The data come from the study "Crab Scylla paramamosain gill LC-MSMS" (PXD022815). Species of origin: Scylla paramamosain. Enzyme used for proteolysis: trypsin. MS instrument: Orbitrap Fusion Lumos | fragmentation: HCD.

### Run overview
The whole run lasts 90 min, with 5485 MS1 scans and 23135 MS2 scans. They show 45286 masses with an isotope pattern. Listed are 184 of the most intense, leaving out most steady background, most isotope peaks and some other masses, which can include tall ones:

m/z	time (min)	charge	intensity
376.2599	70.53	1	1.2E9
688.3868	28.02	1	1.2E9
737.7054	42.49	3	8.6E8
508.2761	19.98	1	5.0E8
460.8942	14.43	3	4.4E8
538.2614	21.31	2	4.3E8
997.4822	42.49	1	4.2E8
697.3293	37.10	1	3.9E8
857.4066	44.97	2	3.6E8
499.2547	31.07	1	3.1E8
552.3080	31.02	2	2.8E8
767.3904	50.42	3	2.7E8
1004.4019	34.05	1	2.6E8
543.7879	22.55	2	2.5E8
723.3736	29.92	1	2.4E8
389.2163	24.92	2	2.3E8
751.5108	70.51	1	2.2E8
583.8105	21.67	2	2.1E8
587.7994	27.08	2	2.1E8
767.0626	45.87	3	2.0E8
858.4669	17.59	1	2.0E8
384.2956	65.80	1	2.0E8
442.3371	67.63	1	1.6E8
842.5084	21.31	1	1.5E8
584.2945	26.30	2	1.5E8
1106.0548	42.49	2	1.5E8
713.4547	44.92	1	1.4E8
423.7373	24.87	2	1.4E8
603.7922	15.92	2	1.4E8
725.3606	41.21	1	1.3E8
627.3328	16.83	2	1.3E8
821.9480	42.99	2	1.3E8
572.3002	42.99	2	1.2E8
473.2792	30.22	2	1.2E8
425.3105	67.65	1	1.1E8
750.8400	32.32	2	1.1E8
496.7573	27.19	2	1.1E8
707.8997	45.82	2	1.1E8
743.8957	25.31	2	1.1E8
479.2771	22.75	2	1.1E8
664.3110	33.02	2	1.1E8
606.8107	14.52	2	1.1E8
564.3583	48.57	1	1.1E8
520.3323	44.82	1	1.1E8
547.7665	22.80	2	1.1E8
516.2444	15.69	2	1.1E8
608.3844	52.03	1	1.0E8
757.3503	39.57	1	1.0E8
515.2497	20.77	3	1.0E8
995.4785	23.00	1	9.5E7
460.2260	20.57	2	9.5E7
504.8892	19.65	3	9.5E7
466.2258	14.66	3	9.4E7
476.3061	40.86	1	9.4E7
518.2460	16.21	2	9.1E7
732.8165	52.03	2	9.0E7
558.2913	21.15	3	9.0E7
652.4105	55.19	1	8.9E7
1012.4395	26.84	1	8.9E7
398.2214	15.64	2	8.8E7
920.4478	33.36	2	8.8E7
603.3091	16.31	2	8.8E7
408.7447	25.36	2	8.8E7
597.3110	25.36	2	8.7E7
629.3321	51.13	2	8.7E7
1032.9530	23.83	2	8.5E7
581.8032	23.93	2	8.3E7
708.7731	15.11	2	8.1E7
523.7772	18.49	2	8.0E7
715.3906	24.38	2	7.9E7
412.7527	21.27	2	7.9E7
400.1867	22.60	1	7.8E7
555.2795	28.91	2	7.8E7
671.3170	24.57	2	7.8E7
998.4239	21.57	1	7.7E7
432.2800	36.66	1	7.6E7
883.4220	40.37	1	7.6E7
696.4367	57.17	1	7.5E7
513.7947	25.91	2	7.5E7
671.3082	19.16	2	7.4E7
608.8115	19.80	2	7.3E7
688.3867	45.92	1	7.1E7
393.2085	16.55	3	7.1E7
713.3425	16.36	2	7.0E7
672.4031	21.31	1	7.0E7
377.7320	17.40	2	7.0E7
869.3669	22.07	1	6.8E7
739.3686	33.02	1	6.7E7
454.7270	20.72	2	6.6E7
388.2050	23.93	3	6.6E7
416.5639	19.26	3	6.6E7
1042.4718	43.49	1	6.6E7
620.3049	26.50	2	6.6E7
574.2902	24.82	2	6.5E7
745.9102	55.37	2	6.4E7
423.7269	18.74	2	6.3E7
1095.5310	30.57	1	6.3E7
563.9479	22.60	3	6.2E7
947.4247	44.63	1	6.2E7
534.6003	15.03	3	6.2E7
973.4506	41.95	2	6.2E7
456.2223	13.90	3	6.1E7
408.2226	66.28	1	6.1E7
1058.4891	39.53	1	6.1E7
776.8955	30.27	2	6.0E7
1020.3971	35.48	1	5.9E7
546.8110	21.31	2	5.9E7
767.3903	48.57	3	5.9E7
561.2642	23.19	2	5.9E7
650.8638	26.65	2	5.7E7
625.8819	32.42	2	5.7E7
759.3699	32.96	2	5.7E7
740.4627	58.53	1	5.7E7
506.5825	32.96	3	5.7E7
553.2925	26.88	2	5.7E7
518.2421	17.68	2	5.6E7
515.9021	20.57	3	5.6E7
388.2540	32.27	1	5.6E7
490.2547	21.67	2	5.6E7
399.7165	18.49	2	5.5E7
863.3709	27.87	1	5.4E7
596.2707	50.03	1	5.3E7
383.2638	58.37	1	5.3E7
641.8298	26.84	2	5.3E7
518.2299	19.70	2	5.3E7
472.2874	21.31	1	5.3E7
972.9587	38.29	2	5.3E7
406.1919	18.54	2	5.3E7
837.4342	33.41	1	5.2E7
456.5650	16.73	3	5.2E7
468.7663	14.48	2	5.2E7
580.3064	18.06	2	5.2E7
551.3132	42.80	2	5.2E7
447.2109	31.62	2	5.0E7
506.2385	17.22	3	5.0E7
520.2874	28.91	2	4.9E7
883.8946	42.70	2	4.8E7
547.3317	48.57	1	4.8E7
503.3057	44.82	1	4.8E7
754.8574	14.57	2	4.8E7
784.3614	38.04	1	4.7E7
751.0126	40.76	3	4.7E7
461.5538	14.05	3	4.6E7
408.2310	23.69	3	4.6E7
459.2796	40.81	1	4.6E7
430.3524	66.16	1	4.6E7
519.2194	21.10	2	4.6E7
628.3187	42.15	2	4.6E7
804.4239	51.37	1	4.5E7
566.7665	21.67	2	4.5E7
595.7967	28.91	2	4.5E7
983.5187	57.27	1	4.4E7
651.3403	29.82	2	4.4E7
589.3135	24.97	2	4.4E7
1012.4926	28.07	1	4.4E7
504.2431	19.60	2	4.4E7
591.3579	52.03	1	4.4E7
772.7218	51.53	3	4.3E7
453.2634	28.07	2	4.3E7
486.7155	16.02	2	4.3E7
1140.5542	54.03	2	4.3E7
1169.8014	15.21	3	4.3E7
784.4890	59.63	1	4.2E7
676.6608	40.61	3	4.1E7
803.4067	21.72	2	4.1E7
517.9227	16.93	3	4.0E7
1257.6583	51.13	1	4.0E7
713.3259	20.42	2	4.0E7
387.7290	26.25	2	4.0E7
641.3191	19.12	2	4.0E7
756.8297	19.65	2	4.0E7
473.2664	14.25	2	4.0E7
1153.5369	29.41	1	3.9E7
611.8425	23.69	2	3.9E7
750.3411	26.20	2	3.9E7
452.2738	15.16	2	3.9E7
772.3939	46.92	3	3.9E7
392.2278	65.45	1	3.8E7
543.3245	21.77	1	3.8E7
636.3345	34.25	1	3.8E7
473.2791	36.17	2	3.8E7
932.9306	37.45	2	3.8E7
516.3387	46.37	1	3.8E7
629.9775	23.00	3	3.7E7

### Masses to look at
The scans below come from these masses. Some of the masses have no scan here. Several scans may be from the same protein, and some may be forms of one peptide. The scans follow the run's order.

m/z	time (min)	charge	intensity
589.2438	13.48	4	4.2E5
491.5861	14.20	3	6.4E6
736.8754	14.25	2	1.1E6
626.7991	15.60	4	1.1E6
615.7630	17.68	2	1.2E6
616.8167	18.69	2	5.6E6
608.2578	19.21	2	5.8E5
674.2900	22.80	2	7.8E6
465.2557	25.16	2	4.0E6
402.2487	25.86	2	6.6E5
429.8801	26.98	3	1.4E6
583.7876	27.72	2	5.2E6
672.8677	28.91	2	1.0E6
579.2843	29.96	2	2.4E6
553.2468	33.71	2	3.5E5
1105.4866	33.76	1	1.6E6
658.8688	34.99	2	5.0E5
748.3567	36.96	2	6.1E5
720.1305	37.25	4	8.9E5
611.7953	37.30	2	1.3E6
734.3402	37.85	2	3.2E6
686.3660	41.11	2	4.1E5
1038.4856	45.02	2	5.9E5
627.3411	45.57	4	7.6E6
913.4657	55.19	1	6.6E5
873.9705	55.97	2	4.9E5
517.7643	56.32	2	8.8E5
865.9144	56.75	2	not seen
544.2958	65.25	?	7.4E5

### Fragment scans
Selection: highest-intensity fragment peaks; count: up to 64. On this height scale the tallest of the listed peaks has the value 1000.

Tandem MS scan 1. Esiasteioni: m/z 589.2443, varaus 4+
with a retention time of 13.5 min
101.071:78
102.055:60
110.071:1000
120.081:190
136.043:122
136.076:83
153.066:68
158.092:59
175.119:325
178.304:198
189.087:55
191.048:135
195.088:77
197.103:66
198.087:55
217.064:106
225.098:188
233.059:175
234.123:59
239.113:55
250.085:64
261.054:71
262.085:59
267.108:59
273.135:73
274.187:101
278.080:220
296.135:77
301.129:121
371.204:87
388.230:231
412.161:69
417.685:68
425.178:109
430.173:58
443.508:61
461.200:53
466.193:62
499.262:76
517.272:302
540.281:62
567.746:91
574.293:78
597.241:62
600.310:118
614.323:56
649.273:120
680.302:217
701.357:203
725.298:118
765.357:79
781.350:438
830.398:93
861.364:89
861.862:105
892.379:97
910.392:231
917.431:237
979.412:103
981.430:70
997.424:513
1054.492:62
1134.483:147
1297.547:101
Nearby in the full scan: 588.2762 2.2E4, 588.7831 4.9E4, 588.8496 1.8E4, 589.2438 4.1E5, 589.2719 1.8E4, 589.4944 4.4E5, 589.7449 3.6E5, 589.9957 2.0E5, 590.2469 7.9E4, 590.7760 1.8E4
First choice: M(+15.99)NFSHGTHEYHSETM(+31.99)ENVR, 0.90
Protein: Pyruvate kinase (O3P69_019659, A0AAW0SXD5)
Matched peaks: 102.055 = imm E, 110.071 = imm H, 120.081 = imm F, 136.076 = imm Y, 158.092 = y_1-NH3, 175.119 = y_1, 195.088 = int(HG), 197.103 = int(SH-CO), 198.087 = b_2-CH4SO, 225.098 = int(SH), 239.113 = int(TH), 262.085 = b_2, 267.108 = int(HE), 273.135 = int(YH-CO), 274.187 = y_2, 296.135 = int(HGT), 301.129 = int(YH), 371.204 = y_3-NH3, 388.230 = y_3, 412.161 = int(HEY-H2O), 425.178 = int(GTHE), 430.173 = int(HEY), 499.262 = y_4-H2O, 517.272 = y_4, 567.746 = y_9++, 649.273 = y_10++, 680.302 = y_5, 781.350 = y_6, 861.364 = y_14++, 861.862 = y_14++ isotope, 892.379 = y_7-H2O, 910.392 = y_7, 979.412 = y_8-H2O, 997.424 = y_8, 1134.483 = y_9, 1297.547 = y_10

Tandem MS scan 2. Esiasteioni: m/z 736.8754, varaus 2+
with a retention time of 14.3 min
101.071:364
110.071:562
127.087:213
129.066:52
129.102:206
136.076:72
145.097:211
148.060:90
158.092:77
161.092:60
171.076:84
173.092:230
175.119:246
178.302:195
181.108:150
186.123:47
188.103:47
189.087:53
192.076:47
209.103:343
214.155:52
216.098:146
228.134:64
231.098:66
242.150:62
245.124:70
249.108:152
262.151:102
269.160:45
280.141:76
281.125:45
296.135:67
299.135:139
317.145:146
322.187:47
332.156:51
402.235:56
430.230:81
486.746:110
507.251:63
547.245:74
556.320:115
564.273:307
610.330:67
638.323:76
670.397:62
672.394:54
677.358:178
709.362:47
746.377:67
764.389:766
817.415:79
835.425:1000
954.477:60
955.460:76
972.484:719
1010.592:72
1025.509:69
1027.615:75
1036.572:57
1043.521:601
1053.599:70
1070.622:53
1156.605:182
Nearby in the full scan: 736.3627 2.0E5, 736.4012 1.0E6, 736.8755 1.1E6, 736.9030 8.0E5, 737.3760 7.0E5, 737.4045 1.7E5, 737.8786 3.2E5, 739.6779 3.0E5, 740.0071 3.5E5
First choice: TSQLAHASIGGTSSR, 0.99
Protein: EGF-like domain-containing protein (O3P69_018879, A0AAW0SV96)
Matched peaks: 101.071 = imm Q, 110.071 = imm H, 158.092 = y_1-NH3, 161.092 = a_2, 171.076 = b_2-H2O, 175.119 = y_1, 181.108 = int(AH-CO), 188.103 = int(SQ-CO), 189.087 = b_2, 209.103 = int(AH), 214.155 = int(QL-CO), 216.098 = int(SQ), 228.134 = int(IGG), 242.150 = int(QL), 245.124 = y_2-NH3, 262.151 = y_2, 280.141 = int(AHA), 296.135 = int(HAS), 299.135 = b_3-H2O, 317.145 = b_3, 322.187 = int(LAH), 332.156 = y_3-NH3, 402.235 = a_4, 430.230 = b_4, 486.746 = y_10++, 507.251 = y_5, 547.245 = y_6-NH3, 564.273 = y_6, 610.330 = a_6, 638.323 = b_6, 677.358 = y_7, 709.362 = b_7, 746.377 = y_8-H2O, 764.389 = y_8, 817.415 = y_9-H2O, 835.425 = y_9, 954.477 = y_10-H2O, 955.460 = y_10-NH3, 972.484 = y_10, 1025.509 = y_11-H2O, 1043.521 = y_11, 1156.605 = y_12

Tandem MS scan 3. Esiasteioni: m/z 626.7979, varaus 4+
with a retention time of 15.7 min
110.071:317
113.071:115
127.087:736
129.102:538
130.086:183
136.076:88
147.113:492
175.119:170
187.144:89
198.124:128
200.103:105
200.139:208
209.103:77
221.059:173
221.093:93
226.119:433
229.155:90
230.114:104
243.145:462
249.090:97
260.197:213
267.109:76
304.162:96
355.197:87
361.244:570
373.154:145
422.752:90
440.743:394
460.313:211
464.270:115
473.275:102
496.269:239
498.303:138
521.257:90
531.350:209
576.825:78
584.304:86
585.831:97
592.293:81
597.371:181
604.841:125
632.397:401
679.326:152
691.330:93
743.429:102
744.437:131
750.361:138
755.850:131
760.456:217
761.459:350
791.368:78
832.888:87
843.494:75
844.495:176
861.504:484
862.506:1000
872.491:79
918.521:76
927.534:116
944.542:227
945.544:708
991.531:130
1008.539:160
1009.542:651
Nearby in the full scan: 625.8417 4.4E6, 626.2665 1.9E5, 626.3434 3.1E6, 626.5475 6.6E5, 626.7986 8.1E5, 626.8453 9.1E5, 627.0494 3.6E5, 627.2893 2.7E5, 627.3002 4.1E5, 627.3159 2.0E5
First choice: RVIEVM(+15.99)AEEGHNEATAASASDATK via the M+1 peak, 0.90
Protein: Purine nucleoside phosphorylase (O3P69_009909, A0AAW0SMN3)
Matched peaks: 110.071 = imm H, 129.102 = y_1-H2O, 130.086 = y_1-NH3, 147.113 = y_1, 209.103 = y_4-NH3++, 498.303 = b_4, 521.257 = y_5, 592.293 = y_6, 597.371 = b_5, 679.326 = y_7, 691.330 = b_12++, 750.361 = y_8, 755.850 = b_13++, 791.368 = b_14++, 832.888 = b_15-H2O++

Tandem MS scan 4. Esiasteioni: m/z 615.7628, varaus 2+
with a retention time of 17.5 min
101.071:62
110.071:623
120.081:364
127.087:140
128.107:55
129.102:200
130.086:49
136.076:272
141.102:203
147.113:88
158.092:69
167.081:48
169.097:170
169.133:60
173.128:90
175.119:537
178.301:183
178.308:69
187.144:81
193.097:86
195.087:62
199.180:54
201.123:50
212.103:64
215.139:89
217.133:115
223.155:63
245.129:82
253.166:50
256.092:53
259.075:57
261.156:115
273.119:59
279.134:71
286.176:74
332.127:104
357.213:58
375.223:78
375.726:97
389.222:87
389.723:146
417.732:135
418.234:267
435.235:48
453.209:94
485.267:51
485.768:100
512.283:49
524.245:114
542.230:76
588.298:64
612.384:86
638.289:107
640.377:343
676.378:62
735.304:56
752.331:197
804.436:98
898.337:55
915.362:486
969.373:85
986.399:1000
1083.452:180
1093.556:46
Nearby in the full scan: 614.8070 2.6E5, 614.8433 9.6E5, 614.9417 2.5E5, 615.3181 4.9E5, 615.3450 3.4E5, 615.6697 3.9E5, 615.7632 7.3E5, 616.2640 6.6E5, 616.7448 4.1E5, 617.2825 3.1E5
First choice: FPAM(+31.99)NNAYDR, 0.90
Protein: Purine nucleoside phosphorylase (O3P69_009909, A0AAW0SMN3)
Matched peaks: 120.081 = imm F, 136.076 = imm Y, 141.102 = int(PA-CO), 158.092 = y_1-NH3, 169.097 = int(PA), 175.119 = y_1, 217.133 = a_2, 245.129 = b_2, 273.119 = y_2-NH3, 332.127 = int(PAM(+31.99)), 453.209 = y_3, 524.245 = y_4, 542.230 = y_9++, 638.289 = y_5, 735.304 = y_6-NH3, 752.331 = y_6, 898.337 = y_7-NH3, 915.362 = y_7, 969.373 = y_8-NH3, 986.399 = y_8, 1083.452 = y_9

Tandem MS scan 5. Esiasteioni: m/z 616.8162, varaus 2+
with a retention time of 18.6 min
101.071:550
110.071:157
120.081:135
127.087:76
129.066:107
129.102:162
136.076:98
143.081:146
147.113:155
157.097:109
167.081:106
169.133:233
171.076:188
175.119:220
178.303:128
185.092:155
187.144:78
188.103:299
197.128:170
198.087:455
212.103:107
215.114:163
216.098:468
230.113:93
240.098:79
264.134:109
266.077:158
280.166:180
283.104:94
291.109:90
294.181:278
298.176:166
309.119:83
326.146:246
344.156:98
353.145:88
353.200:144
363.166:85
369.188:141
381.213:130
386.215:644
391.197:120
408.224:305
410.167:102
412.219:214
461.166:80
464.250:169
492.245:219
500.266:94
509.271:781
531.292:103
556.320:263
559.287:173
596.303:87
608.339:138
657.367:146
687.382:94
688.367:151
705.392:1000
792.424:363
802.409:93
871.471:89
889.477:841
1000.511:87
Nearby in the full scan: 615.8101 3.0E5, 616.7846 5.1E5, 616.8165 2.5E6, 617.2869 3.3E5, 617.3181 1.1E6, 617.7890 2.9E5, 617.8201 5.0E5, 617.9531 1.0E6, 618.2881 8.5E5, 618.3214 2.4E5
First choice: NTQPSPVTNFK, 0.99
Protein: EGF-like domain-containing protein (O3P69_018879, A0AAW0SV96)
Matched peaks: 101.071 = imm Q, 120.081 = imm F, 129.102 = y_1-H2O, 147.113 = y_1, 157.097 = int(PS-CO), 167.081 = int(PS-H2O), 169.133 = int(PV-CO), 185.092 = int(PS), 188.103 = a_2, 197.128 = int(PV), 198.087 = b_2-H2O, 212.103 = int(TQ-H2O), 216.098 = b_2, 230.113 = int(TQ), 280.166 = int(PVT-H2O), 294.181 = y_2, 298.176 = int(PVT), 326.146 = b_3-H2O, 344.156 = b_3, 353.200 = y_6++, 363.166 = int(TNF), 381.213 = int(PSPV), 391.197 = y_3-NH3, 408.224 = y_3, 412.219 = int(PVTN), 492.245 = y_4-NH3, 500.266 = y_9-H2O++, 509.271 = y_4, 559.287 = int(PVTNF), 596.303 = int(PSPVTN), 608.339 = y_5, 687.382 = y_6-H2O, 688.367 = y_6-NH3, 705.392 = y_6, 792.424 = y_7, 871.471 = y_8-H2O, 889.477 = y_8, 1000.511 = y_9-NH3

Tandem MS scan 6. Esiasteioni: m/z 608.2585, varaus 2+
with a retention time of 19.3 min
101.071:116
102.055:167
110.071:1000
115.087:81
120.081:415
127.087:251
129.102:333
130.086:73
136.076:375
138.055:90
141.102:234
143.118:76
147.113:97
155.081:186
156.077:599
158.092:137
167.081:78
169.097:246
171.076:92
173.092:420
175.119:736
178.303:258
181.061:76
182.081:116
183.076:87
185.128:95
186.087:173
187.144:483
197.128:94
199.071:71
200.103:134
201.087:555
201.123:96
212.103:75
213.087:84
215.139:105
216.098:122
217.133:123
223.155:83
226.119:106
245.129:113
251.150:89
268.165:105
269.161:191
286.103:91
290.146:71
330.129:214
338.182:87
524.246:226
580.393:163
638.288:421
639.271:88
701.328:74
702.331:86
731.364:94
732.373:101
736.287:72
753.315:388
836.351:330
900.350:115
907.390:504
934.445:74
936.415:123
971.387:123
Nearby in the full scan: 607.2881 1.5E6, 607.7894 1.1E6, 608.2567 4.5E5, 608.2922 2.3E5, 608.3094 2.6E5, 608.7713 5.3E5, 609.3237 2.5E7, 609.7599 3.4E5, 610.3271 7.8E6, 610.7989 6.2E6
Compared with scan 4, the neutral mass is about 15.01 Da lighter. Recurring here: scan 4's b_2, y_1, y_4 and y_5. Moved by the same mass: scan 4's y_7 to 900.350, y_8 to 971.387.
First choice: FPAM(+15.99)N(+0.98)NAYDR, 0.70; or FPAM(+15.99)NN(+0.98)AYDR, 0.30
Too few site-determining ions to place the modification firmly.
Protein: Purine nucleoside phosphorylase (O3P69_009909, A0AAW0SMN3)
Matched peaks (best match): 120.081 = imm F, 136.076 = imm Y, 158.092 = y_1-NH3, 175.119 = y_1, 217.133 = a_2, 245.129 = b_2, 290.146 = y_2, 524.246 = y_4, 638.288 = y_5, 736.287 = y_6-NH3, 753.315 = y_6, 836.351 = y_7-CH4SO, 900.350 = y_7, 907.390 = y_8-CH4SO, 971.387 = y_8

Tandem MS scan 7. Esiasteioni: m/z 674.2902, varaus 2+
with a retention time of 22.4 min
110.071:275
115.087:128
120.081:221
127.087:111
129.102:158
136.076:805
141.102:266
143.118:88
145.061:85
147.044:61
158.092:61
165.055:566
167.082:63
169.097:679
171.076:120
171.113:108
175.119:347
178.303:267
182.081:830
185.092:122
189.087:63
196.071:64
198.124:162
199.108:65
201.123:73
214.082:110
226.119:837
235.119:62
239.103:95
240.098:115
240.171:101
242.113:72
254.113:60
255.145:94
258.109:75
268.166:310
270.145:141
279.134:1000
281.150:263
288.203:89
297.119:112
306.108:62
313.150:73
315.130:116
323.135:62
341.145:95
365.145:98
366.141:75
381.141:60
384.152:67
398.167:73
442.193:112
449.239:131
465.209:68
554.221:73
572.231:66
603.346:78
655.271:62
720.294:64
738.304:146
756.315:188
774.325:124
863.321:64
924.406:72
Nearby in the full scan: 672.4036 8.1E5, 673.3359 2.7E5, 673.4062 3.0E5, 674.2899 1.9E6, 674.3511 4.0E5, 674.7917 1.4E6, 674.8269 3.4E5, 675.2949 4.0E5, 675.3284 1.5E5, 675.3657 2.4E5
First choice: no peptide assigned

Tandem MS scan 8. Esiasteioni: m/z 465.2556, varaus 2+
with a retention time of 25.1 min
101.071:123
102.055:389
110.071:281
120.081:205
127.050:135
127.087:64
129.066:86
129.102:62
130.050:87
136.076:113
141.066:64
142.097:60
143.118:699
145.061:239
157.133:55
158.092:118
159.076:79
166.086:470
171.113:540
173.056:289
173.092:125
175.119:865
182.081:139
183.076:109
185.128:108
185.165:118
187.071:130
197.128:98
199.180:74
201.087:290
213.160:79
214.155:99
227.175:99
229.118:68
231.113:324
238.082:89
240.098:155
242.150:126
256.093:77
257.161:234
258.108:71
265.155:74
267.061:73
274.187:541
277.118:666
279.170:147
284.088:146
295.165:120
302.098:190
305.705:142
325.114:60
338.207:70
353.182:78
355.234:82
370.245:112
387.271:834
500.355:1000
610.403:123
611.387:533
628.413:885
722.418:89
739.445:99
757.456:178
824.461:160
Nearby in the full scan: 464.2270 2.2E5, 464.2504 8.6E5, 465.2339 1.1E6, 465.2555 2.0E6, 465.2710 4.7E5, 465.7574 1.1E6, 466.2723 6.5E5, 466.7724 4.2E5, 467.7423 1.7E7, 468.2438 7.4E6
First choice: N(+0.98)GEQLLVR, 0.98
Protein: EGF-like domain-containing protein (O3P69_018879, A0AAW0SV96)
Matched peaks: 101.071 = imm Q, 102.055 = imm E, 145.061 = a_2, 158.092 = y_1-NH3, 159.076 = int(GE-CO), 173.056 = b_2, 175.119 = y_1, 185.165 = int(LV-CO), 187.071 = int(GE), 199.180 = int(LL-CO), 213.160 = int(LV), 214.155 = int(QL-CO), 227.175 = int(LL), 240.098 = int(EQ-H2O), 242.150 = int(QL), 257.161 = y_2-NH3, 258.108 = int(EQ), 274.187 = y_2, 284.088 = b_3-H2O, 302.098 = b_3, 355.234 = int(QLL), 370.245 = y_3-NH3, 387.271 = y_3, 500.355 = y_4, 611.387 = y_5-NH3, 628.413 = y_5, 739.445 = y_6-H2O, 757.456 = y_6

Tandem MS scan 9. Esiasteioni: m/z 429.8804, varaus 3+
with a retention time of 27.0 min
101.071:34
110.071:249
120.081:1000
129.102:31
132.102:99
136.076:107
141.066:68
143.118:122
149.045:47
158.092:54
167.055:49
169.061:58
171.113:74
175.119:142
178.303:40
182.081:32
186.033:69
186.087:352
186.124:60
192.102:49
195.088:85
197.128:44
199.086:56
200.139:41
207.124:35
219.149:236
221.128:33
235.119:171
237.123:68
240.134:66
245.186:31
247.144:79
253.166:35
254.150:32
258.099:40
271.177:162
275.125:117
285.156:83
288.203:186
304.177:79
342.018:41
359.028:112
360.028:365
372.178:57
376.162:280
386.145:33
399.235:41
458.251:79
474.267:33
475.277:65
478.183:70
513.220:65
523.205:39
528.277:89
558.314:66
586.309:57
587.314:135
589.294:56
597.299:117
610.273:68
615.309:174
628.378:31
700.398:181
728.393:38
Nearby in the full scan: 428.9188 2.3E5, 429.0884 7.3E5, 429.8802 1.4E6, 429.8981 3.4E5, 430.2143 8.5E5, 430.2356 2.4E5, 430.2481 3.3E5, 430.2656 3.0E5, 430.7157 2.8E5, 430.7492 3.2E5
First choice: FVANVFPHHGY, 0.60
Protein: inorganic diphosphatase (D2DSR7), if the peptide is right
Matched peaks: 110.071 = imm H, 120.081 = imm F, 136.076 = imm Y, 182.081 = y_1, 219.149 = a_2, 247.144 = b_2, 285.156 = int(VAN), 372.178 = int(PHH), 376.162 = y_3, 513.220 = y_4, 610.273 = y_5

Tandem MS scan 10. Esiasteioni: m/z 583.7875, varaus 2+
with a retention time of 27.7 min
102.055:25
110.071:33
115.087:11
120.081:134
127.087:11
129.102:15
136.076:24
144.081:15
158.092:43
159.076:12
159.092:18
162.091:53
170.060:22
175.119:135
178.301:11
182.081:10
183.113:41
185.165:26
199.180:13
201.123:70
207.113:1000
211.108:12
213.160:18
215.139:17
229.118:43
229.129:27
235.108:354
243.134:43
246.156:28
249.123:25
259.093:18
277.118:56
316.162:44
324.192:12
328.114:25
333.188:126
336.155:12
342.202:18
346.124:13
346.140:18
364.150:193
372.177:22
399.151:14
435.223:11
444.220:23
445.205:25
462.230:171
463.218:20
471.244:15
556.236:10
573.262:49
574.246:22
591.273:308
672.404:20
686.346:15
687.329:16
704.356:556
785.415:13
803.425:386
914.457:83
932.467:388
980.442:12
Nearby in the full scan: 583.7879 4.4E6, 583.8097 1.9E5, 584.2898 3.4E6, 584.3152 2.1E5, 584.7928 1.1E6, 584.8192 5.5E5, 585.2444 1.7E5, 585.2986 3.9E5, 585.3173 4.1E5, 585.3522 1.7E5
First choice: SFEVIEESAR, 0.99
Protein: Purine nucleoside phosphorylase (O3P69_009909, A0AAW0SMN3)
Matched peaks: 102.055 = imm E, 120.081 = imm F, 158.092 = y_1-NH3, 159.076 = int(SA), 175.119 = y_1, 185.165 = int(VI-CO), 201.123 = int(EV-CO), 207.113 = a_2, 211.108 = int(EV-H2O), 213.160 = int(VI), 215.139 = int(IE-CO), 229.118 = int(EV), 229.129 = y_2-NH3, 235.108 = b_2, 243.134 = int(IE), 246.156 = y_2, 249.123 = int(FE-CO), 259.093 = int(EE), 277.118 = int(FE), 316.162 = y_3-NH3, 324.192 = int(EVI-H2O), 328.114 = int(EES-H2O), 333.188 = y_3, 336.155 = a_3, 342.202 = int(EVI), 346.124 = int(EES), 346.140 = b_3-H2O, 364.150 = b_3, 372.177 = int(IEE), 435.223 = a_4, 444.220 = y_4-H2O, 445.205 = b_4-H2O, 462.230 = y_4, 463.218 = b_4, 471.244 = int(EVIE), 573.262 = y_5-H2O, 574.246 = y_5-NH3, 591.273 = y_5, 686.346 = y_6-H2O, 687.329 = b_6-H2O, 704.356 = y_6, 785.415 = y_7-H2O, 803.425 = y_7, 914.457 = y_8-H2O, 932.467 = y_8

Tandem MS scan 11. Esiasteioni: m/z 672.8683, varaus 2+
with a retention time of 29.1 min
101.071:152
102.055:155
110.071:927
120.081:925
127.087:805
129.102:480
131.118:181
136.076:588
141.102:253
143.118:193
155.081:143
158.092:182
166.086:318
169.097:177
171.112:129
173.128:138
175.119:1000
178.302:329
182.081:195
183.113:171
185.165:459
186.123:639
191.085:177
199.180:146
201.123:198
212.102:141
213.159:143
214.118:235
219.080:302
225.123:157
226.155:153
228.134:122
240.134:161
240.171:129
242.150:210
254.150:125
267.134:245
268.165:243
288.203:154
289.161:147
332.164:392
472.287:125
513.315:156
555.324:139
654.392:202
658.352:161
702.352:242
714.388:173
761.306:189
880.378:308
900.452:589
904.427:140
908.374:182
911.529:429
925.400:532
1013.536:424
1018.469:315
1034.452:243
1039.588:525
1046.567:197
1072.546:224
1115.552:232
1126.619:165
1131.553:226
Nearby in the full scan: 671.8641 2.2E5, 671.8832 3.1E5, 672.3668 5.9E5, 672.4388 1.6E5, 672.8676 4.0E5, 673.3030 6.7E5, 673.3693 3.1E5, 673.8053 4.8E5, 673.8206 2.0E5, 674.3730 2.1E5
First choice: LQQGSLVM(+15.99)SPLR, 0.90
Protein: UTP--glucose-1-phosphate uridylyltransferase (O3P69_007619, A0AAW0UWT4)
Matched peaks: 101.071 = imm Q, 158.092 = y_1-NH3, 175.119 = y_1, 225.123 = b_2-NH3, 242.150 = b_2, 288.203 = y_2, 472.287 = y_4, 555.324 = y_5-CH4SO, 654.392 = y_6-CH4SO, 911.529 = y_9-CH4SO, 1039.588 = y_10-CH4SO

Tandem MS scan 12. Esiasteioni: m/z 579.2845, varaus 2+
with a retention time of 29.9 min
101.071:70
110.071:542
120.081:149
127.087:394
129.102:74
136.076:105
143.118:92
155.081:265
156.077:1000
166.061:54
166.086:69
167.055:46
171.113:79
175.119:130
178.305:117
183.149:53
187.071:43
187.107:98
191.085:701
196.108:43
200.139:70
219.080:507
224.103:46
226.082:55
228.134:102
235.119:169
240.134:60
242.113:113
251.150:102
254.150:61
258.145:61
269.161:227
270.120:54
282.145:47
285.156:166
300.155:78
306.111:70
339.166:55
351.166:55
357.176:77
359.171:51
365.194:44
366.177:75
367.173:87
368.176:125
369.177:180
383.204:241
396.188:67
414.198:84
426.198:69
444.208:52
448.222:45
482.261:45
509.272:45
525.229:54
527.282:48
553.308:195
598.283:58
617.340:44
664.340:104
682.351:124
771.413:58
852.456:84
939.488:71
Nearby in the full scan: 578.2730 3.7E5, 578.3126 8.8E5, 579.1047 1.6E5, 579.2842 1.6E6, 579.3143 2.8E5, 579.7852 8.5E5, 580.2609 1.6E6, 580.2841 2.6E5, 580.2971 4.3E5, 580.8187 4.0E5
First choice: M(+15.99)ASGLEGINLH, 0.99
Protein: EGF-like domain-containing protein (O3P69_018879, A0AAW0SV96)
Matched peaks: 110.071 = imm H, 143.118 = int(GL-CO), 155.081 = b_2-CH4SO, 156.077 = y_1, 171.113 = int(GL), 187.071 = int(EG), 191.085 = a_2, 200.139 = int(IN-CO), 219.080 = b_2, 228.134 = int(IN), 240.134 = int(SGL-H2O), 242.113 = b_3-CH4SO, 251.150 = y_2-H2O, 258.145 = int(SGL), 269.161 = y_2, 282.145 = int(GLE-H2O), 285.156 = int(GIN), 300.155 = int(GLE), 306.111 = b_3, 357.176 = int(GLEG), 365.194 = y_3-H2O, 366.177 = y_3-NH3, 383.204 = y_3, 414.198 = int(EGIN), 553.308 = y_5, 598.283 = b_7-CH4SO, 664.340 = y_6-H2O, 682.351 = y_6, 852.456 = y_8, 939.488 = y_9

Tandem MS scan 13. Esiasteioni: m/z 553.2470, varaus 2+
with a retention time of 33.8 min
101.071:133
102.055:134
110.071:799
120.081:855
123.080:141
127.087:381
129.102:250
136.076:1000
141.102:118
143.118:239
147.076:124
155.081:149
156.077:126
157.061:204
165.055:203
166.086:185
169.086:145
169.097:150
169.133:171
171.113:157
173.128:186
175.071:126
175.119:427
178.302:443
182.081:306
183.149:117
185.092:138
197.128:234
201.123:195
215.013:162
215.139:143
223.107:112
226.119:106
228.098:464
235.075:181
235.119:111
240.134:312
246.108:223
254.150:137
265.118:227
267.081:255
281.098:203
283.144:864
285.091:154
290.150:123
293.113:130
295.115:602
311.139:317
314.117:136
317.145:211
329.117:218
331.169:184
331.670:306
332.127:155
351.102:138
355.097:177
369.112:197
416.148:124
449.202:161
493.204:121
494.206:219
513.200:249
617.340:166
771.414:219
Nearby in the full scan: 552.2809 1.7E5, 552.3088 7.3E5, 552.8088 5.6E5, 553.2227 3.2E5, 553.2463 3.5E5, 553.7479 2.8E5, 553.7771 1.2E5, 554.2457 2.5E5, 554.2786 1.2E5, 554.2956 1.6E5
First choice: SSAALYPSM(+15.99)Y, 0.99
Protein: Hyaluronidase (O3P69_016102, A0AAW0TBH8)
Matched peaks: 136.076 = imm Y, 147.076 = a_2, 157.061 = b_2-H2O, 175.071 = b_2, 182.081 = y_1, 228.098 = b_3-H2O, 246.108 = b_3, 265.118 = y_2-CH4SO, 314.117 = int(PSM(+15.99)-H2O), 317.145 = b_4, 329.117 = y_2, 332.127 = int(PSM(+15.99)), 416.148 = y_3, 449.202 = y_4-CH4SO, 513.200 = y_4

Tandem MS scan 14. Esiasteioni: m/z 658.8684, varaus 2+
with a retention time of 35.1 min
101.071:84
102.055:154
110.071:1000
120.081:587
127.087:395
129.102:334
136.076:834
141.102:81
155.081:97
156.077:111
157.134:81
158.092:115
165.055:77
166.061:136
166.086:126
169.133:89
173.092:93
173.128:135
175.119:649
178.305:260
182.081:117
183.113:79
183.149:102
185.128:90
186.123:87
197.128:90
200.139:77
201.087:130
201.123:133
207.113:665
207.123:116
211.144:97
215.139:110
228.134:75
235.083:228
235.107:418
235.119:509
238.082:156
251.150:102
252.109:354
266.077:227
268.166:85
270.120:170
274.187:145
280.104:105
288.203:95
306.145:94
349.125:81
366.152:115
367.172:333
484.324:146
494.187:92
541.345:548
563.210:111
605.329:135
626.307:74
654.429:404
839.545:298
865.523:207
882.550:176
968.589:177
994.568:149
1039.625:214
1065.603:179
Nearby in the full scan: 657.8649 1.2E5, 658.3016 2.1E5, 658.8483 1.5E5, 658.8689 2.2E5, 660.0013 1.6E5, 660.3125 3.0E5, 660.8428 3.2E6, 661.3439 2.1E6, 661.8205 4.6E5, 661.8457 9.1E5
First choice: AYAEGK(+43.01)LGPLVR, 0.90
Protein: Hyaluronidase (O3P69_016102, A0AAW0TBH8)
Matched peaks: 102.055 = imm E, 136.076 = imm Y, 158.092 = y_1-NH3, 175.119 = y_1, 207.113 = a_2, 235.107 = b_2, 268.166 = int(LGP), 274.187 = y_2, 306.145 = b_3, 484.324 = y_4, 541.345 = y_5, 654.429 = y_6, 865.523 = y_8-NH3, 882.550 = y_8, 994.568 = y_9-NH3, 1065.603 = y_10-NH3

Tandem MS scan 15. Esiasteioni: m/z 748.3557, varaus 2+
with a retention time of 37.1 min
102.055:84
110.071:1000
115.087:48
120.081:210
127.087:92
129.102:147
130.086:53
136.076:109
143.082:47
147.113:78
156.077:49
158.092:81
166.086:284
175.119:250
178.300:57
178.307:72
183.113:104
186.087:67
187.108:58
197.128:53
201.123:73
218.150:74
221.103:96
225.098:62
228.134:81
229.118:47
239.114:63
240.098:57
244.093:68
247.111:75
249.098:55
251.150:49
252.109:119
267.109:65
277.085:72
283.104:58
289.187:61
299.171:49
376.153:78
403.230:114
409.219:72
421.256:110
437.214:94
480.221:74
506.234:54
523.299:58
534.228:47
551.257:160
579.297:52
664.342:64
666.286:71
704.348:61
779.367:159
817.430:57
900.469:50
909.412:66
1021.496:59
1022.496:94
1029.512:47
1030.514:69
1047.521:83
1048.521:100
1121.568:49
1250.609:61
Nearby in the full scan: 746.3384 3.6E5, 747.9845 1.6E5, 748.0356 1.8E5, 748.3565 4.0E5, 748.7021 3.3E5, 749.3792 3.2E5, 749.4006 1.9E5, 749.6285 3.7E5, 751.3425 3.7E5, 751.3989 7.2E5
First choice: VM(+15.99)EVLNEEDFVR, 0.85
Protein: Phosphoenolpyruvate carboxykinase [GTP] (O3P69_009798, A0AAW0SLV4)
Matched peaks: 102.055 = imm E, 120.081 = imm F, 158.092 = y_1-NH3, 175.119 = y_1, 183.113 = b_2-CH4SO, 247.111 = b_2, 376.153 = b_3, 421.256 = y_3, 1021.496 = y_8

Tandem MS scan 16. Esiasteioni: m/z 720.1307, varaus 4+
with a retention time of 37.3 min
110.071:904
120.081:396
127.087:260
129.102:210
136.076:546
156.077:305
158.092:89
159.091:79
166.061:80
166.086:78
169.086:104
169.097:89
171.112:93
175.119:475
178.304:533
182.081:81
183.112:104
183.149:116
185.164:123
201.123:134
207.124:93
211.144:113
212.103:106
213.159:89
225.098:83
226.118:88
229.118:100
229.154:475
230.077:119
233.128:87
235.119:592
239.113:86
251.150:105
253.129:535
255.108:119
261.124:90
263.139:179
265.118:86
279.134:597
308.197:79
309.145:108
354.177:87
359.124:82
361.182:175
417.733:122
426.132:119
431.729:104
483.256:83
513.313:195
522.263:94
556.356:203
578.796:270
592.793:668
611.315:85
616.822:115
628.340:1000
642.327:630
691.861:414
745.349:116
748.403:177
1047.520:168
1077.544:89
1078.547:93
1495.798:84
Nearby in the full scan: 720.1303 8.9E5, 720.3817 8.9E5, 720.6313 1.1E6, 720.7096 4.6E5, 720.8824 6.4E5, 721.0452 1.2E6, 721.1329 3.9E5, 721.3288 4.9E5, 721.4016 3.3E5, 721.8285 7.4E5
First choice: unidentified

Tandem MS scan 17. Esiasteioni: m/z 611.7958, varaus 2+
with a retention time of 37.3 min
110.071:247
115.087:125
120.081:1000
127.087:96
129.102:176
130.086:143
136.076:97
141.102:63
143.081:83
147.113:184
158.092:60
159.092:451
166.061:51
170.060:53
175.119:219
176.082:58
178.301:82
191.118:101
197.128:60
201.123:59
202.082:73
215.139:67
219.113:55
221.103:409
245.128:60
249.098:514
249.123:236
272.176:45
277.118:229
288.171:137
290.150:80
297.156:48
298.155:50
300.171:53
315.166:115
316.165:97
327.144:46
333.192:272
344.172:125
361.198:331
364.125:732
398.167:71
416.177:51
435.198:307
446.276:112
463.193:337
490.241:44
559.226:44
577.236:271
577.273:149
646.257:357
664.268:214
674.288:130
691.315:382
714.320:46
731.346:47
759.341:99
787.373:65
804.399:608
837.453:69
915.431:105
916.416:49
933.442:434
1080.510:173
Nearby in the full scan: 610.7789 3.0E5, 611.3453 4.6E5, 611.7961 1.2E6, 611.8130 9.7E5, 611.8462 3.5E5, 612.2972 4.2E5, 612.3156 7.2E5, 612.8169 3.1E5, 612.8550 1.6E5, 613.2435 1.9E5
First choice: AAFELNSEWR, 0.99
Protein: aldehyde dehydrogenase (NAD(+)) (O3P69_009466, A0AAW0SVM7)
Matched peaks: 115.087 = a_2, 120.081 = imm F, 143.081 = b_2, 158.092 = y_1-NH3, 159.092 = imm W, 175.119 = y_1, 191.118 = int(AF-CO), 202.082 = int(NS), 219.113 = int(AF), 249.123 = int(FE-CO), 277.118 = int(FE), 290.150 = b_3, 297.156 = int(LNS-H2O), 315.166 = int(LNS), 344.172 = y_2-NH3, 361.198 = y_2, 490.241 = y_3, 577.273 = y_4, 674.288 = y_5-NH3, 691.315 = y_5, 787.373 = y_6-NH3, 804.399 = y_6, 915.431 = y_7-H2O, 916.416 = y_7-NH3, 933.442 = y_7, 1080.510 = y_8

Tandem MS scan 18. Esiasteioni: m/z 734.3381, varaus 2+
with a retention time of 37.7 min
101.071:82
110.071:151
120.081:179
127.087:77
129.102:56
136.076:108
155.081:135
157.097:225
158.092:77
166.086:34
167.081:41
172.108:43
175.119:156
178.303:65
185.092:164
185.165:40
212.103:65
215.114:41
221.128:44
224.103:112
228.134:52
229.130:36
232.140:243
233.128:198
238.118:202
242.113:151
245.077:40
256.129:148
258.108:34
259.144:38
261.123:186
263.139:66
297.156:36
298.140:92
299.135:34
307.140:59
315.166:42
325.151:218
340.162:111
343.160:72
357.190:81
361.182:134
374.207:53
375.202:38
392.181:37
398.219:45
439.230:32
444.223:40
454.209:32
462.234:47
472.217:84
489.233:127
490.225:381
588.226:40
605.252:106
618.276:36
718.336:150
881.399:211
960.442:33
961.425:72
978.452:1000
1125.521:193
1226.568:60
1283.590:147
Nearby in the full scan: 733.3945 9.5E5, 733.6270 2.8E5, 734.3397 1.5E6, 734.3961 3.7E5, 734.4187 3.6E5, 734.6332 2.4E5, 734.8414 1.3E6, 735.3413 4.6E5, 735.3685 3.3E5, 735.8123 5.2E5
First choice: SPGTFPYLDEEGR, 0.99
Protein: Hyaluronidase (O3P69_016102, A0AAW0TBH8)
Matched peaks: 120.081 = imm F, 127.087 = int(PG-CO), 136.076 = imm Y, 155.081 = int(PG), 157.097 = a_2, 158.092 = y_1-NH3, 167.081 = b_2-H2O, 175.119 = y_1, 185.092 = b_2, 215.114 = y_2-NH3, 224.103 = b_3-H2O, 232.140 = y_2, 233.128 = int(PY-CO), 238.118 = int(PGT-H2O), 242.113 = b_3, 245.077 = int(DE), 256.129 = int(PGT), 261.123 = int(PY), 315.166 = a_4, 325.151 = b_4-H2O, 343.160 = b_4, 361.182 = y_3, 374.207 = int(PYL), 392.181 = int(YLD), 462.234 = a_5, 472.217 = b_5-H2O, 489.233 = int(PYLD), 490.225 = b_5, 588.226 = y_5-NH3, 605.252 = y_5, 618.276 = int(PYLDE), 718.336 = y_6, 881.399 = y_7, 960.442 = b_9-H2O, 961.425 = y_8-NH3, 978.452 = b_9, 1125.521 = y_9, 1226.568 = y_10, 1283.590 = y_11

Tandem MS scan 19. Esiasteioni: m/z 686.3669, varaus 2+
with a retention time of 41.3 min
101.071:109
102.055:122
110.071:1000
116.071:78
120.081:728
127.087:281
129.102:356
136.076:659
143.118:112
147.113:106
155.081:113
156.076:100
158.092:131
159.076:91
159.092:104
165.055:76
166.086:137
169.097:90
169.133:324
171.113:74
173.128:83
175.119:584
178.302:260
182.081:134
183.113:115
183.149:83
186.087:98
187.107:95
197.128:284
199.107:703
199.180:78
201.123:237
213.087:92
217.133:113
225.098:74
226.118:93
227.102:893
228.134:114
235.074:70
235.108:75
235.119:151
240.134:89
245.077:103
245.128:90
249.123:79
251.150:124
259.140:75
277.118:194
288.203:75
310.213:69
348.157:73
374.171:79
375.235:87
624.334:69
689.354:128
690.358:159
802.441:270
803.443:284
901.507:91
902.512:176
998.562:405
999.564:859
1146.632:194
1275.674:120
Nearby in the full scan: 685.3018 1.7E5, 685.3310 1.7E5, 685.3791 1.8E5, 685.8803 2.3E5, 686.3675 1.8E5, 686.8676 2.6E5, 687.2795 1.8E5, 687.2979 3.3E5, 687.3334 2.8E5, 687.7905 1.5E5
First choice: PEFPVINAEVTR, 0.99
Protein: EGF-like domain-containing protein (O3P69_018879, A0AAW0SV96)
Matched peaks: 102.055 = imm E, 120.081 = imm F, 158.092 = y_1-NH3, 175.119 = y_1, 199.107 = a_2, 227.102 = b_2, 259.140 = y_2-NH3, 310.213 = int(PVI), 374.171 = b_3, 375.235 = y_3, 624.334 = int(PVINAE), 689.354 = y_6, 802.441 = y_7, 901.507 = y_8, 998.562 = y_9

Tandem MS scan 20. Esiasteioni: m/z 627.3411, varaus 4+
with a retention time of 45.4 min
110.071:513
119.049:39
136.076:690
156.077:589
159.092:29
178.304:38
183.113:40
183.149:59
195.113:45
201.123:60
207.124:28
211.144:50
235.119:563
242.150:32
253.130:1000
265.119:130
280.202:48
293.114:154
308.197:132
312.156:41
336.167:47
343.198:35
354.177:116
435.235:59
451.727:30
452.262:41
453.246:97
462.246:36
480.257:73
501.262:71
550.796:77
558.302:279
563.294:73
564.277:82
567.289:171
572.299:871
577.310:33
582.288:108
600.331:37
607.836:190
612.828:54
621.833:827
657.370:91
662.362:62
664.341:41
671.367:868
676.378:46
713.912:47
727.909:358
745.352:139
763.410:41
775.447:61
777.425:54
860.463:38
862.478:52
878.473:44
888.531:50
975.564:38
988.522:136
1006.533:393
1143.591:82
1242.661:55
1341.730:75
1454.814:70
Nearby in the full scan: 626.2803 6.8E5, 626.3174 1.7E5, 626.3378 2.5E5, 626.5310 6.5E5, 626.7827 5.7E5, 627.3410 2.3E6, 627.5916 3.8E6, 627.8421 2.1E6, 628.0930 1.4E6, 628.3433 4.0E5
First choice: none found

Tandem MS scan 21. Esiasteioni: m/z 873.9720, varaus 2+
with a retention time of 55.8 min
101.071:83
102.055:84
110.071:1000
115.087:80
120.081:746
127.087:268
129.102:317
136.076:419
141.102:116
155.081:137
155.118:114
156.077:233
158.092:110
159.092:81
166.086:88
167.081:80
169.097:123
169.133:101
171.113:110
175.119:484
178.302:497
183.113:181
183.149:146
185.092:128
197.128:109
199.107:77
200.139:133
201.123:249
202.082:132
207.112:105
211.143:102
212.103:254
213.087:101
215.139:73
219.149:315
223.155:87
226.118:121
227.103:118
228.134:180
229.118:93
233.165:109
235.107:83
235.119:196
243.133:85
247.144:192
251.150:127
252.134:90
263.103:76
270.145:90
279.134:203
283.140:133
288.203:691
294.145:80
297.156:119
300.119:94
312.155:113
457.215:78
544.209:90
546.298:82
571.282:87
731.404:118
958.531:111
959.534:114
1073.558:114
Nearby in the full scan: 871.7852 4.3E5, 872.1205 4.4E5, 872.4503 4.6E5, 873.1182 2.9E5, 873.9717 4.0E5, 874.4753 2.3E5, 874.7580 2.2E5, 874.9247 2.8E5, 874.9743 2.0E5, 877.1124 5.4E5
First choice: VFISNIDNLGATVDLR, 0.75
Protein: UTP--glucose-1-phosphate uridylyltransferase (O3P69_007619, A0AAW0UWT4), if the peptide is right
Matched peaks: 120.081 = imm F, 158.092 = y_1-NH3, 175.119 = y_1, 219.149 = a_2, 247.144 = b_2, 288.203 = y_2, 731.404 = y_7, 958.531 = y_9, 959.534 = y_9 isotope, 1073.558 = b_10

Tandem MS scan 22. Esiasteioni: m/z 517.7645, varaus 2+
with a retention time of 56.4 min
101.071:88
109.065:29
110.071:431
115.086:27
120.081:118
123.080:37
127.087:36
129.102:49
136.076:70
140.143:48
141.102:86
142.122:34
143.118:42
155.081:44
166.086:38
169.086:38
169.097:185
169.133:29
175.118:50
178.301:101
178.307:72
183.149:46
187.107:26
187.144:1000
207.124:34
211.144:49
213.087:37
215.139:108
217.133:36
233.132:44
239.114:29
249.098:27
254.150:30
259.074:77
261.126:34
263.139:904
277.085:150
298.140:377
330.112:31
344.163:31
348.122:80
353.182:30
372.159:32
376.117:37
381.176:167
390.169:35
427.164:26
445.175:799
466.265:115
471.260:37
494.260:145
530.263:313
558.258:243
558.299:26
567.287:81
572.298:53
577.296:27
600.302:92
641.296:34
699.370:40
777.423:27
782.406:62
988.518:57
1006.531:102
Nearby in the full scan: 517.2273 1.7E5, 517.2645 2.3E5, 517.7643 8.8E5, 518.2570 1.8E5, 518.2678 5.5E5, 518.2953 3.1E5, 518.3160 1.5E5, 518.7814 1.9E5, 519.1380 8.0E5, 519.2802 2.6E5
First choice: not identified

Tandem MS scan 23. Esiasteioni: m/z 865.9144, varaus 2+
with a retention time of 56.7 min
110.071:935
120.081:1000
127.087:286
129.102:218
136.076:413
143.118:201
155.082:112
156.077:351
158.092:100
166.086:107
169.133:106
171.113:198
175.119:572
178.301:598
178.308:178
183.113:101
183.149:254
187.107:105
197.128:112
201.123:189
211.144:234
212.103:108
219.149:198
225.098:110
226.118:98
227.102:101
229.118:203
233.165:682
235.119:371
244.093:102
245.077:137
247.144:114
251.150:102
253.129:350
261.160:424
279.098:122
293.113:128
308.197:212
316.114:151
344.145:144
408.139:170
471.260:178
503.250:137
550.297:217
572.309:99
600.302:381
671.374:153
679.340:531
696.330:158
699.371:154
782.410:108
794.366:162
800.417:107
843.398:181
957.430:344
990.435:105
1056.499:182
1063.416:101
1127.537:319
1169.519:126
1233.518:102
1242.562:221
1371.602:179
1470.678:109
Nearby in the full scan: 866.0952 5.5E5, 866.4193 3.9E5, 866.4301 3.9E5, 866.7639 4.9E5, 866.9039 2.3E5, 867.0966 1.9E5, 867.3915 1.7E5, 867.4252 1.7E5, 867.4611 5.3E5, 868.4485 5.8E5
First choice: IFVEDAVYDEFVER, 0.99
Protein: aldehyde dehydrogenase (NAD(+)) (O3P69_009466, A0AAW0SVM7)
Matched peaks: 120.081 = imm F, 136.076 = imm Y, 158.092 = y_1-NH3, 175.119 = y_1, 233.165 = a_2, 261.160 = b_2, 316.114 = int(EDA), 344.145 = int(VED), 408.139 = int(YDE), 471.260 = b_4-H2O, 550.297 = y_4, 679.340 = y_5, 794.366 = y_6, 957.430 = y_7, 1056.499 = y_8, 1127.537 = y_9, 1242.562 = y_10, 1371.602 = y_11, 1470.678 = y_12

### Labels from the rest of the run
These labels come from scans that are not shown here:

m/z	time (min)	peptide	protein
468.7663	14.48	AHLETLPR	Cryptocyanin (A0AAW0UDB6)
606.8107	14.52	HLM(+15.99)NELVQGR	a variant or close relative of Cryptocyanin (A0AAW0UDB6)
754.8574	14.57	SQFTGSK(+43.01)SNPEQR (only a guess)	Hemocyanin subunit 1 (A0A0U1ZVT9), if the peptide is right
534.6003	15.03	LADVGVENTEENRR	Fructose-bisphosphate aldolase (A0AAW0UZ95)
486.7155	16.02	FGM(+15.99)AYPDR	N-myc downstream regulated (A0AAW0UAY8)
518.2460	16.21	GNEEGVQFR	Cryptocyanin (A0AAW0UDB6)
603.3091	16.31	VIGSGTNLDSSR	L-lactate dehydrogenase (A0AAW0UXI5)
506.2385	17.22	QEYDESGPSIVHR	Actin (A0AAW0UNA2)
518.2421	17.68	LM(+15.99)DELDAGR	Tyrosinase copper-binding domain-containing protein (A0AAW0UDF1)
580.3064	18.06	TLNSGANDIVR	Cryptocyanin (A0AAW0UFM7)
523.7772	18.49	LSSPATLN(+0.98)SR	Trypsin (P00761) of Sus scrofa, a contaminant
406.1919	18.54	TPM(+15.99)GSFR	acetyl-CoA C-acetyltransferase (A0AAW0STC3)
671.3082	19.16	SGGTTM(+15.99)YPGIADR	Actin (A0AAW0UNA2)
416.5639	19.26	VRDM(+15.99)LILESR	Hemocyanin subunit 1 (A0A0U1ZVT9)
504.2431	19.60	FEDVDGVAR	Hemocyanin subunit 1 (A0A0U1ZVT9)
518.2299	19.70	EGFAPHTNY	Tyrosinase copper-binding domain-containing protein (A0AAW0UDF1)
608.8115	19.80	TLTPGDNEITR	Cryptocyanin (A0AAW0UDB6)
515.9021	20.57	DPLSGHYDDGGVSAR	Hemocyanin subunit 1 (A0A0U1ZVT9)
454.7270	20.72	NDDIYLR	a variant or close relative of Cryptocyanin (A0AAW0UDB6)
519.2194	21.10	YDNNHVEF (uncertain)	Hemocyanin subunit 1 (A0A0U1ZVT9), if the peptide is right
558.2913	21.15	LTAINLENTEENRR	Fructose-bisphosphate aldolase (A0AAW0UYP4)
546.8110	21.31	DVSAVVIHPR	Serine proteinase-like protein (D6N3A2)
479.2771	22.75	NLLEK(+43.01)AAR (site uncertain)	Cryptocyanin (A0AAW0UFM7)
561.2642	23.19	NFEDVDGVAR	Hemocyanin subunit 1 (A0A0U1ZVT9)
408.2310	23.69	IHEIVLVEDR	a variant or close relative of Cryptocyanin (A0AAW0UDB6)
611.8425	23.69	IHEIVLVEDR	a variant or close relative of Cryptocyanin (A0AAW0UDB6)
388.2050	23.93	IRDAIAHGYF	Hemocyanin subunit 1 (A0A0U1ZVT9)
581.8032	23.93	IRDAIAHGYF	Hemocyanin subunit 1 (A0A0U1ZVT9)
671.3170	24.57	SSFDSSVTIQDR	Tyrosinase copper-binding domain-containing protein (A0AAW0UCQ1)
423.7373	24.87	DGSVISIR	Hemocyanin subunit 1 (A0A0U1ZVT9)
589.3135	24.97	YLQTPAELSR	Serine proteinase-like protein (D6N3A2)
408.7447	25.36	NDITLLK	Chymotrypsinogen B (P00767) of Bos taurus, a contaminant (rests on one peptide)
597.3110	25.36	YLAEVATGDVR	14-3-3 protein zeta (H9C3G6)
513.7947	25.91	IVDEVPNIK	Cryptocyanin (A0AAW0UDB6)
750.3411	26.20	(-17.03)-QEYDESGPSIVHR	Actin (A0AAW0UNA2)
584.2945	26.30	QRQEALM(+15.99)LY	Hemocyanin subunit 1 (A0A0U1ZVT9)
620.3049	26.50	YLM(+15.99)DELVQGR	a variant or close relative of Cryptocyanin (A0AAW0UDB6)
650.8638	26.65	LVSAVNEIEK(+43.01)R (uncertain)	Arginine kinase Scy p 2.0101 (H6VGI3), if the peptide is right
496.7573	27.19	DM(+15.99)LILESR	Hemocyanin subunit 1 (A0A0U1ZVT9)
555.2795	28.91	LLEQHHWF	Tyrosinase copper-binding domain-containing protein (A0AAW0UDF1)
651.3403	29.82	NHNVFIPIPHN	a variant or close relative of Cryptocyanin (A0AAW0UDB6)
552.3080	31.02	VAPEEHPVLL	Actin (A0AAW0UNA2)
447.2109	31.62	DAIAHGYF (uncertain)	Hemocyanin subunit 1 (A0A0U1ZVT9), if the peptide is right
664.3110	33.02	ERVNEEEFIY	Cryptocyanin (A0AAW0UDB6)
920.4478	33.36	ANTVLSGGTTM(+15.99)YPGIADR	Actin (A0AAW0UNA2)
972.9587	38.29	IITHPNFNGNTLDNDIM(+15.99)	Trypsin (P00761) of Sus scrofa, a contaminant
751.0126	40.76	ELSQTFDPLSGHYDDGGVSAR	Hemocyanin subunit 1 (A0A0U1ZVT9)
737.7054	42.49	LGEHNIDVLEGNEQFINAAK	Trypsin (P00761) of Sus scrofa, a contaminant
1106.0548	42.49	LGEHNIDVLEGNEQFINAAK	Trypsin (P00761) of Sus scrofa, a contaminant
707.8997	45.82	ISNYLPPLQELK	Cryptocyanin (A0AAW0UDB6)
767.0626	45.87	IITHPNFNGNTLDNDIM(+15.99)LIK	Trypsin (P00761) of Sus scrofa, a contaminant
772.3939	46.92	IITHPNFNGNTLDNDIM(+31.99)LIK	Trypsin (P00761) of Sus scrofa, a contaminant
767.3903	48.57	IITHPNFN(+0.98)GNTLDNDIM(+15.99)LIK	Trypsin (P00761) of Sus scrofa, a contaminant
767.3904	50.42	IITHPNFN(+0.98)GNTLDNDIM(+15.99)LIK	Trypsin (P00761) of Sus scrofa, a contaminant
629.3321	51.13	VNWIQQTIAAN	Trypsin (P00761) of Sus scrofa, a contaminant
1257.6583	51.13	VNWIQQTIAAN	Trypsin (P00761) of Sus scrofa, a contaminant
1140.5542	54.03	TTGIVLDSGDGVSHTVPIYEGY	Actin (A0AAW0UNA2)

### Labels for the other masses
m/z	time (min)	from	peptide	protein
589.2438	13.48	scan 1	M(+15.99)NFSHGTHEYHSETM(+31.99)ENVR	Pyruvate kinase (A0AAW0SXD5)
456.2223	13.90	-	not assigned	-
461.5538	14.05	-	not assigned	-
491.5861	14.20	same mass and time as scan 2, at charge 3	TSQLAHASIGGTSSR	EGF-like domain-containing protein (A0AAW0SV96)
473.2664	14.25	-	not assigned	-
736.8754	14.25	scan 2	TSQLAHASIGGTSSR	EGF-like domain-containing protein (A0AAW0SV96)
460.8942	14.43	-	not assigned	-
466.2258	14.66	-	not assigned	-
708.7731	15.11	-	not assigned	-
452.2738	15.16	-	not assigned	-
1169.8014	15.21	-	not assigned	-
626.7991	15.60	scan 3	RVIEVM(+15.99)AEEGHNEATAASASDATK via the M+1 peak	Purine nucleoside phosphorylase (A0AAW0SMN3)
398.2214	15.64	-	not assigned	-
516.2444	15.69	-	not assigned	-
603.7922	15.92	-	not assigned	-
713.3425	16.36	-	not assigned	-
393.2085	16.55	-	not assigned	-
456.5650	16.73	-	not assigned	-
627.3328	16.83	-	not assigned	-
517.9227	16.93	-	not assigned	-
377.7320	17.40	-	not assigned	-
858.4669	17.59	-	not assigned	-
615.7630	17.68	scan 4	FPAM(+31.99)NNAYDR	Purine nucleoside phosphorylase (A0AAW0SMN3)
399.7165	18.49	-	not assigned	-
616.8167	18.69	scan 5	NTQPSPVTNFK	EGF-like domain-containing protein (A0AAW0SV96)
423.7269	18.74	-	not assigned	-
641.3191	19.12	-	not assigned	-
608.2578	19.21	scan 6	FPAM(+15.99)N(+0.98)NAYDR (site uncertain)	Purine nucleoside phosphorylase (A0AAW0SMN3)
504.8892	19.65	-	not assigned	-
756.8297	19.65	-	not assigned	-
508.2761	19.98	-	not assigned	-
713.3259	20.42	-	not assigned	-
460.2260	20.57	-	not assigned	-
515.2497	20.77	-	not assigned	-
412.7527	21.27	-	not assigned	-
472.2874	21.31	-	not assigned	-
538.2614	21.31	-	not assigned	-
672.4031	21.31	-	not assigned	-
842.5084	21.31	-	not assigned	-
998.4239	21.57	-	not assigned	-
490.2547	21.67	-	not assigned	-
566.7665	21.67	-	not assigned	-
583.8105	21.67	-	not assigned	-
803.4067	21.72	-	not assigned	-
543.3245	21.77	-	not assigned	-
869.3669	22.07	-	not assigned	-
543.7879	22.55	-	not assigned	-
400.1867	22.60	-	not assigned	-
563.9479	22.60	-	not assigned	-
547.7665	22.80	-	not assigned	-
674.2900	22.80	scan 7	not assigned	-
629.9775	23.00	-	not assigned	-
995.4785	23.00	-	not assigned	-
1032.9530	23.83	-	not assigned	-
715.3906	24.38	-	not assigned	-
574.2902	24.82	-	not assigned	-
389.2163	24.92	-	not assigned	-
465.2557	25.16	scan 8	N(+0.98)GEQLLVR	EGF-like domain-containing protein (A0AAW0SV96)
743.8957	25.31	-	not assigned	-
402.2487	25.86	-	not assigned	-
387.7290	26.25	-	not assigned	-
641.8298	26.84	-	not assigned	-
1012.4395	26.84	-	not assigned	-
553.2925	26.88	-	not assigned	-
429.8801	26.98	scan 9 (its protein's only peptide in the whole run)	FVANVFPHHGY (uncertain)	inorganic diphosphatase (D2DSR7), if the peptide is right (rests on one peptide)
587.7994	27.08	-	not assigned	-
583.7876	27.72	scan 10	SFEVIEESAR	Purine nucleoside phosphorylase (A0AAW0SMN3)
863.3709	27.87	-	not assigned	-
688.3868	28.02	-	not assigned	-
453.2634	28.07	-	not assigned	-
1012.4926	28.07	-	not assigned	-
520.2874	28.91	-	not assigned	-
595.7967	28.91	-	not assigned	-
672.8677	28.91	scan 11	LQQGSLVM(+15.99)SPLR	UTP--glucose-1-phosphate uridylyltransferase (A0AAW0UWT4)
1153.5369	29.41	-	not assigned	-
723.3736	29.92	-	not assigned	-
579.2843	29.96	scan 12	M(+15.99)ASGLEGINLH	EGF-like domain-containing protein (A0AAW0SV96)
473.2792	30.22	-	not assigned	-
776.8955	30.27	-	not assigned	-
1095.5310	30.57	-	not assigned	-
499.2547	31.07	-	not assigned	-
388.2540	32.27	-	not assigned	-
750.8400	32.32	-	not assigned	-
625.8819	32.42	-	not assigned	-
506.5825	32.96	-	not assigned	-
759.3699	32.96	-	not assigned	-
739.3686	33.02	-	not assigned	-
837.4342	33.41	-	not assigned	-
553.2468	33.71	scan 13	SSAALYPSM(+15.99)Y	Hyaluronidase (A0AAW0TBH8)
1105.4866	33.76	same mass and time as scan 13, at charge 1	SSAALYPSM(+15.99)Y	Hyaluronidase (A0AAW0TBH8)
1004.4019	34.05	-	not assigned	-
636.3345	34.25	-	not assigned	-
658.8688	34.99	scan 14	AYAEGK(+43.01)LGPLVR	Hyaluronidase (A0AAW0TBH8)
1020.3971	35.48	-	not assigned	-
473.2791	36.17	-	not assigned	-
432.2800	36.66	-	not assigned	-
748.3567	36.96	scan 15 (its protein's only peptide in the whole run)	VM(+15.99)EVLNEEDFVR	Phosphoenolpyruvate carboxykinase [GTP] (A0AAW0SLV4) (rests on one peptide)
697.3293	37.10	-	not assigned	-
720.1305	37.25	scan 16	not assigned	-
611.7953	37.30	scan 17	AAFELNSEWR	aldehyde dehydrogenase (NAD(+)) (A0AAW0SVM7)
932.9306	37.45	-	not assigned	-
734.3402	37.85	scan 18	SPGTFPYLDEEGR	Hyaluronidase (A0AAW0TBH8)
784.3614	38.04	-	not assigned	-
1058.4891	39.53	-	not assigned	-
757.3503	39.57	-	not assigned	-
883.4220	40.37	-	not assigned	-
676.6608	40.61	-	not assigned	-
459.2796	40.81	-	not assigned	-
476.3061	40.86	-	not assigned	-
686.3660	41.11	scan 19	PEFPVINAEVTR	EGF-like domain-containing protein (A0AAW0SV96)
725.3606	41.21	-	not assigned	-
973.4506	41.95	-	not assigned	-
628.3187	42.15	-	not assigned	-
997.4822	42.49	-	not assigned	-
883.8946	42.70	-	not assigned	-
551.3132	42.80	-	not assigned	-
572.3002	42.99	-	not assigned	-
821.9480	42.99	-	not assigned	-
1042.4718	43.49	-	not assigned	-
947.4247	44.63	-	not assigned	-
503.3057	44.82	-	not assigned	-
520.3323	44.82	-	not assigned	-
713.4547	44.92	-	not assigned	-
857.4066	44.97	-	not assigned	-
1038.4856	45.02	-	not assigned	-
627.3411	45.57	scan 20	not assigned	-
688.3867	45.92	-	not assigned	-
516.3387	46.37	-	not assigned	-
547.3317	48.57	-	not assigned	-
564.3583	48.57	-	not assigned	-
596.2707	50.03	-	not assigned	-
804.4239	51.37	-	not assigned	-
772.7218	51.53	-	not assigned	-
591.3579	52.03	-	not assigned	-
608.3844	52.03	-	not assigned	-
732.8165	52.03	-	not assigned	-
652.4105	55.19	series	likely an ethoxylated polymer, one of a series with steps of C2H4O	-
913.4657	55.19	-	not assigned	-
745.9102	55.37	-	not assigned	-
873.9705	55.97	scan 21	VFISNIDNLGATVDLR (uncertain)	UTP--glucose-1-phosphate uridylyltransferase (A0AAW0UWT4), if the peptide is right
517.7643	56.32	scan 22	not assigned	-
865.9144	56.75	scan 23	IFVEDAVYDEFVER	aldehyde dehydrogenase (NAD(+)) (A0AAW0SVM7)
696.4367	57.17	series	likely an ethoxylated polymer, one of a series with steps of C2H4O	-
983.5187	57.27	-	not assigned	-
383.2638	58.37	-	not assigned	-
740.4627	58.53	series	likely an ethoxylated polymer, one of a series with steps of C2H4O	-
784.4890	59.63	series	likely an ethoxylated polymer, one of a series with steps of C2H4O	-
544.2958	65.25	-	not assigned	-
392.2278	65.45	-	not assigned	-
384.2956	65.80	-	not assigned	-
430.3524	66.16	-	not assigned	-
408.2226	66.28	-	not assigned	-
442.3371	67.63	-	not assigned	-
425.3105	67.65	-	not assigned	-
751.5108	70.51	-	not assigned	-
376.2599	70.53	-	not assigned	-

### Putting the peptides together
- Scans 2, 5, 8, 12 and 19: 5 peptides of EGF-like domain-containing protein (O3P69_018879, A0AAW0SV96). These scans cover residues 34-44, 86-96, 174-193 and 263-277 of its 346 residues.
- Scans 3, 4, 6 and 10: 3 peptides of Purine nucleoside phosphorylase (O3P69_009909, A0AAW0SMN3). These scans cover residues 83-92, 236-245 and 354-377 of its 385 residues.
- Scans 13, 14 and 18: 3 peptides of Hyaluronidase (O3P69_016102, A0AAW0TBH8). These scans cover residues 164-176, 316-325 and 416-427 of its 478 residues.
- Scans 17 and 23: 2 peptides of aldehyde dehydrogenase (NAD(+)) (O3P69_009466, A0AAW0SVM7). These scans cover residues 91-100 and 331-344 of its 523 residues.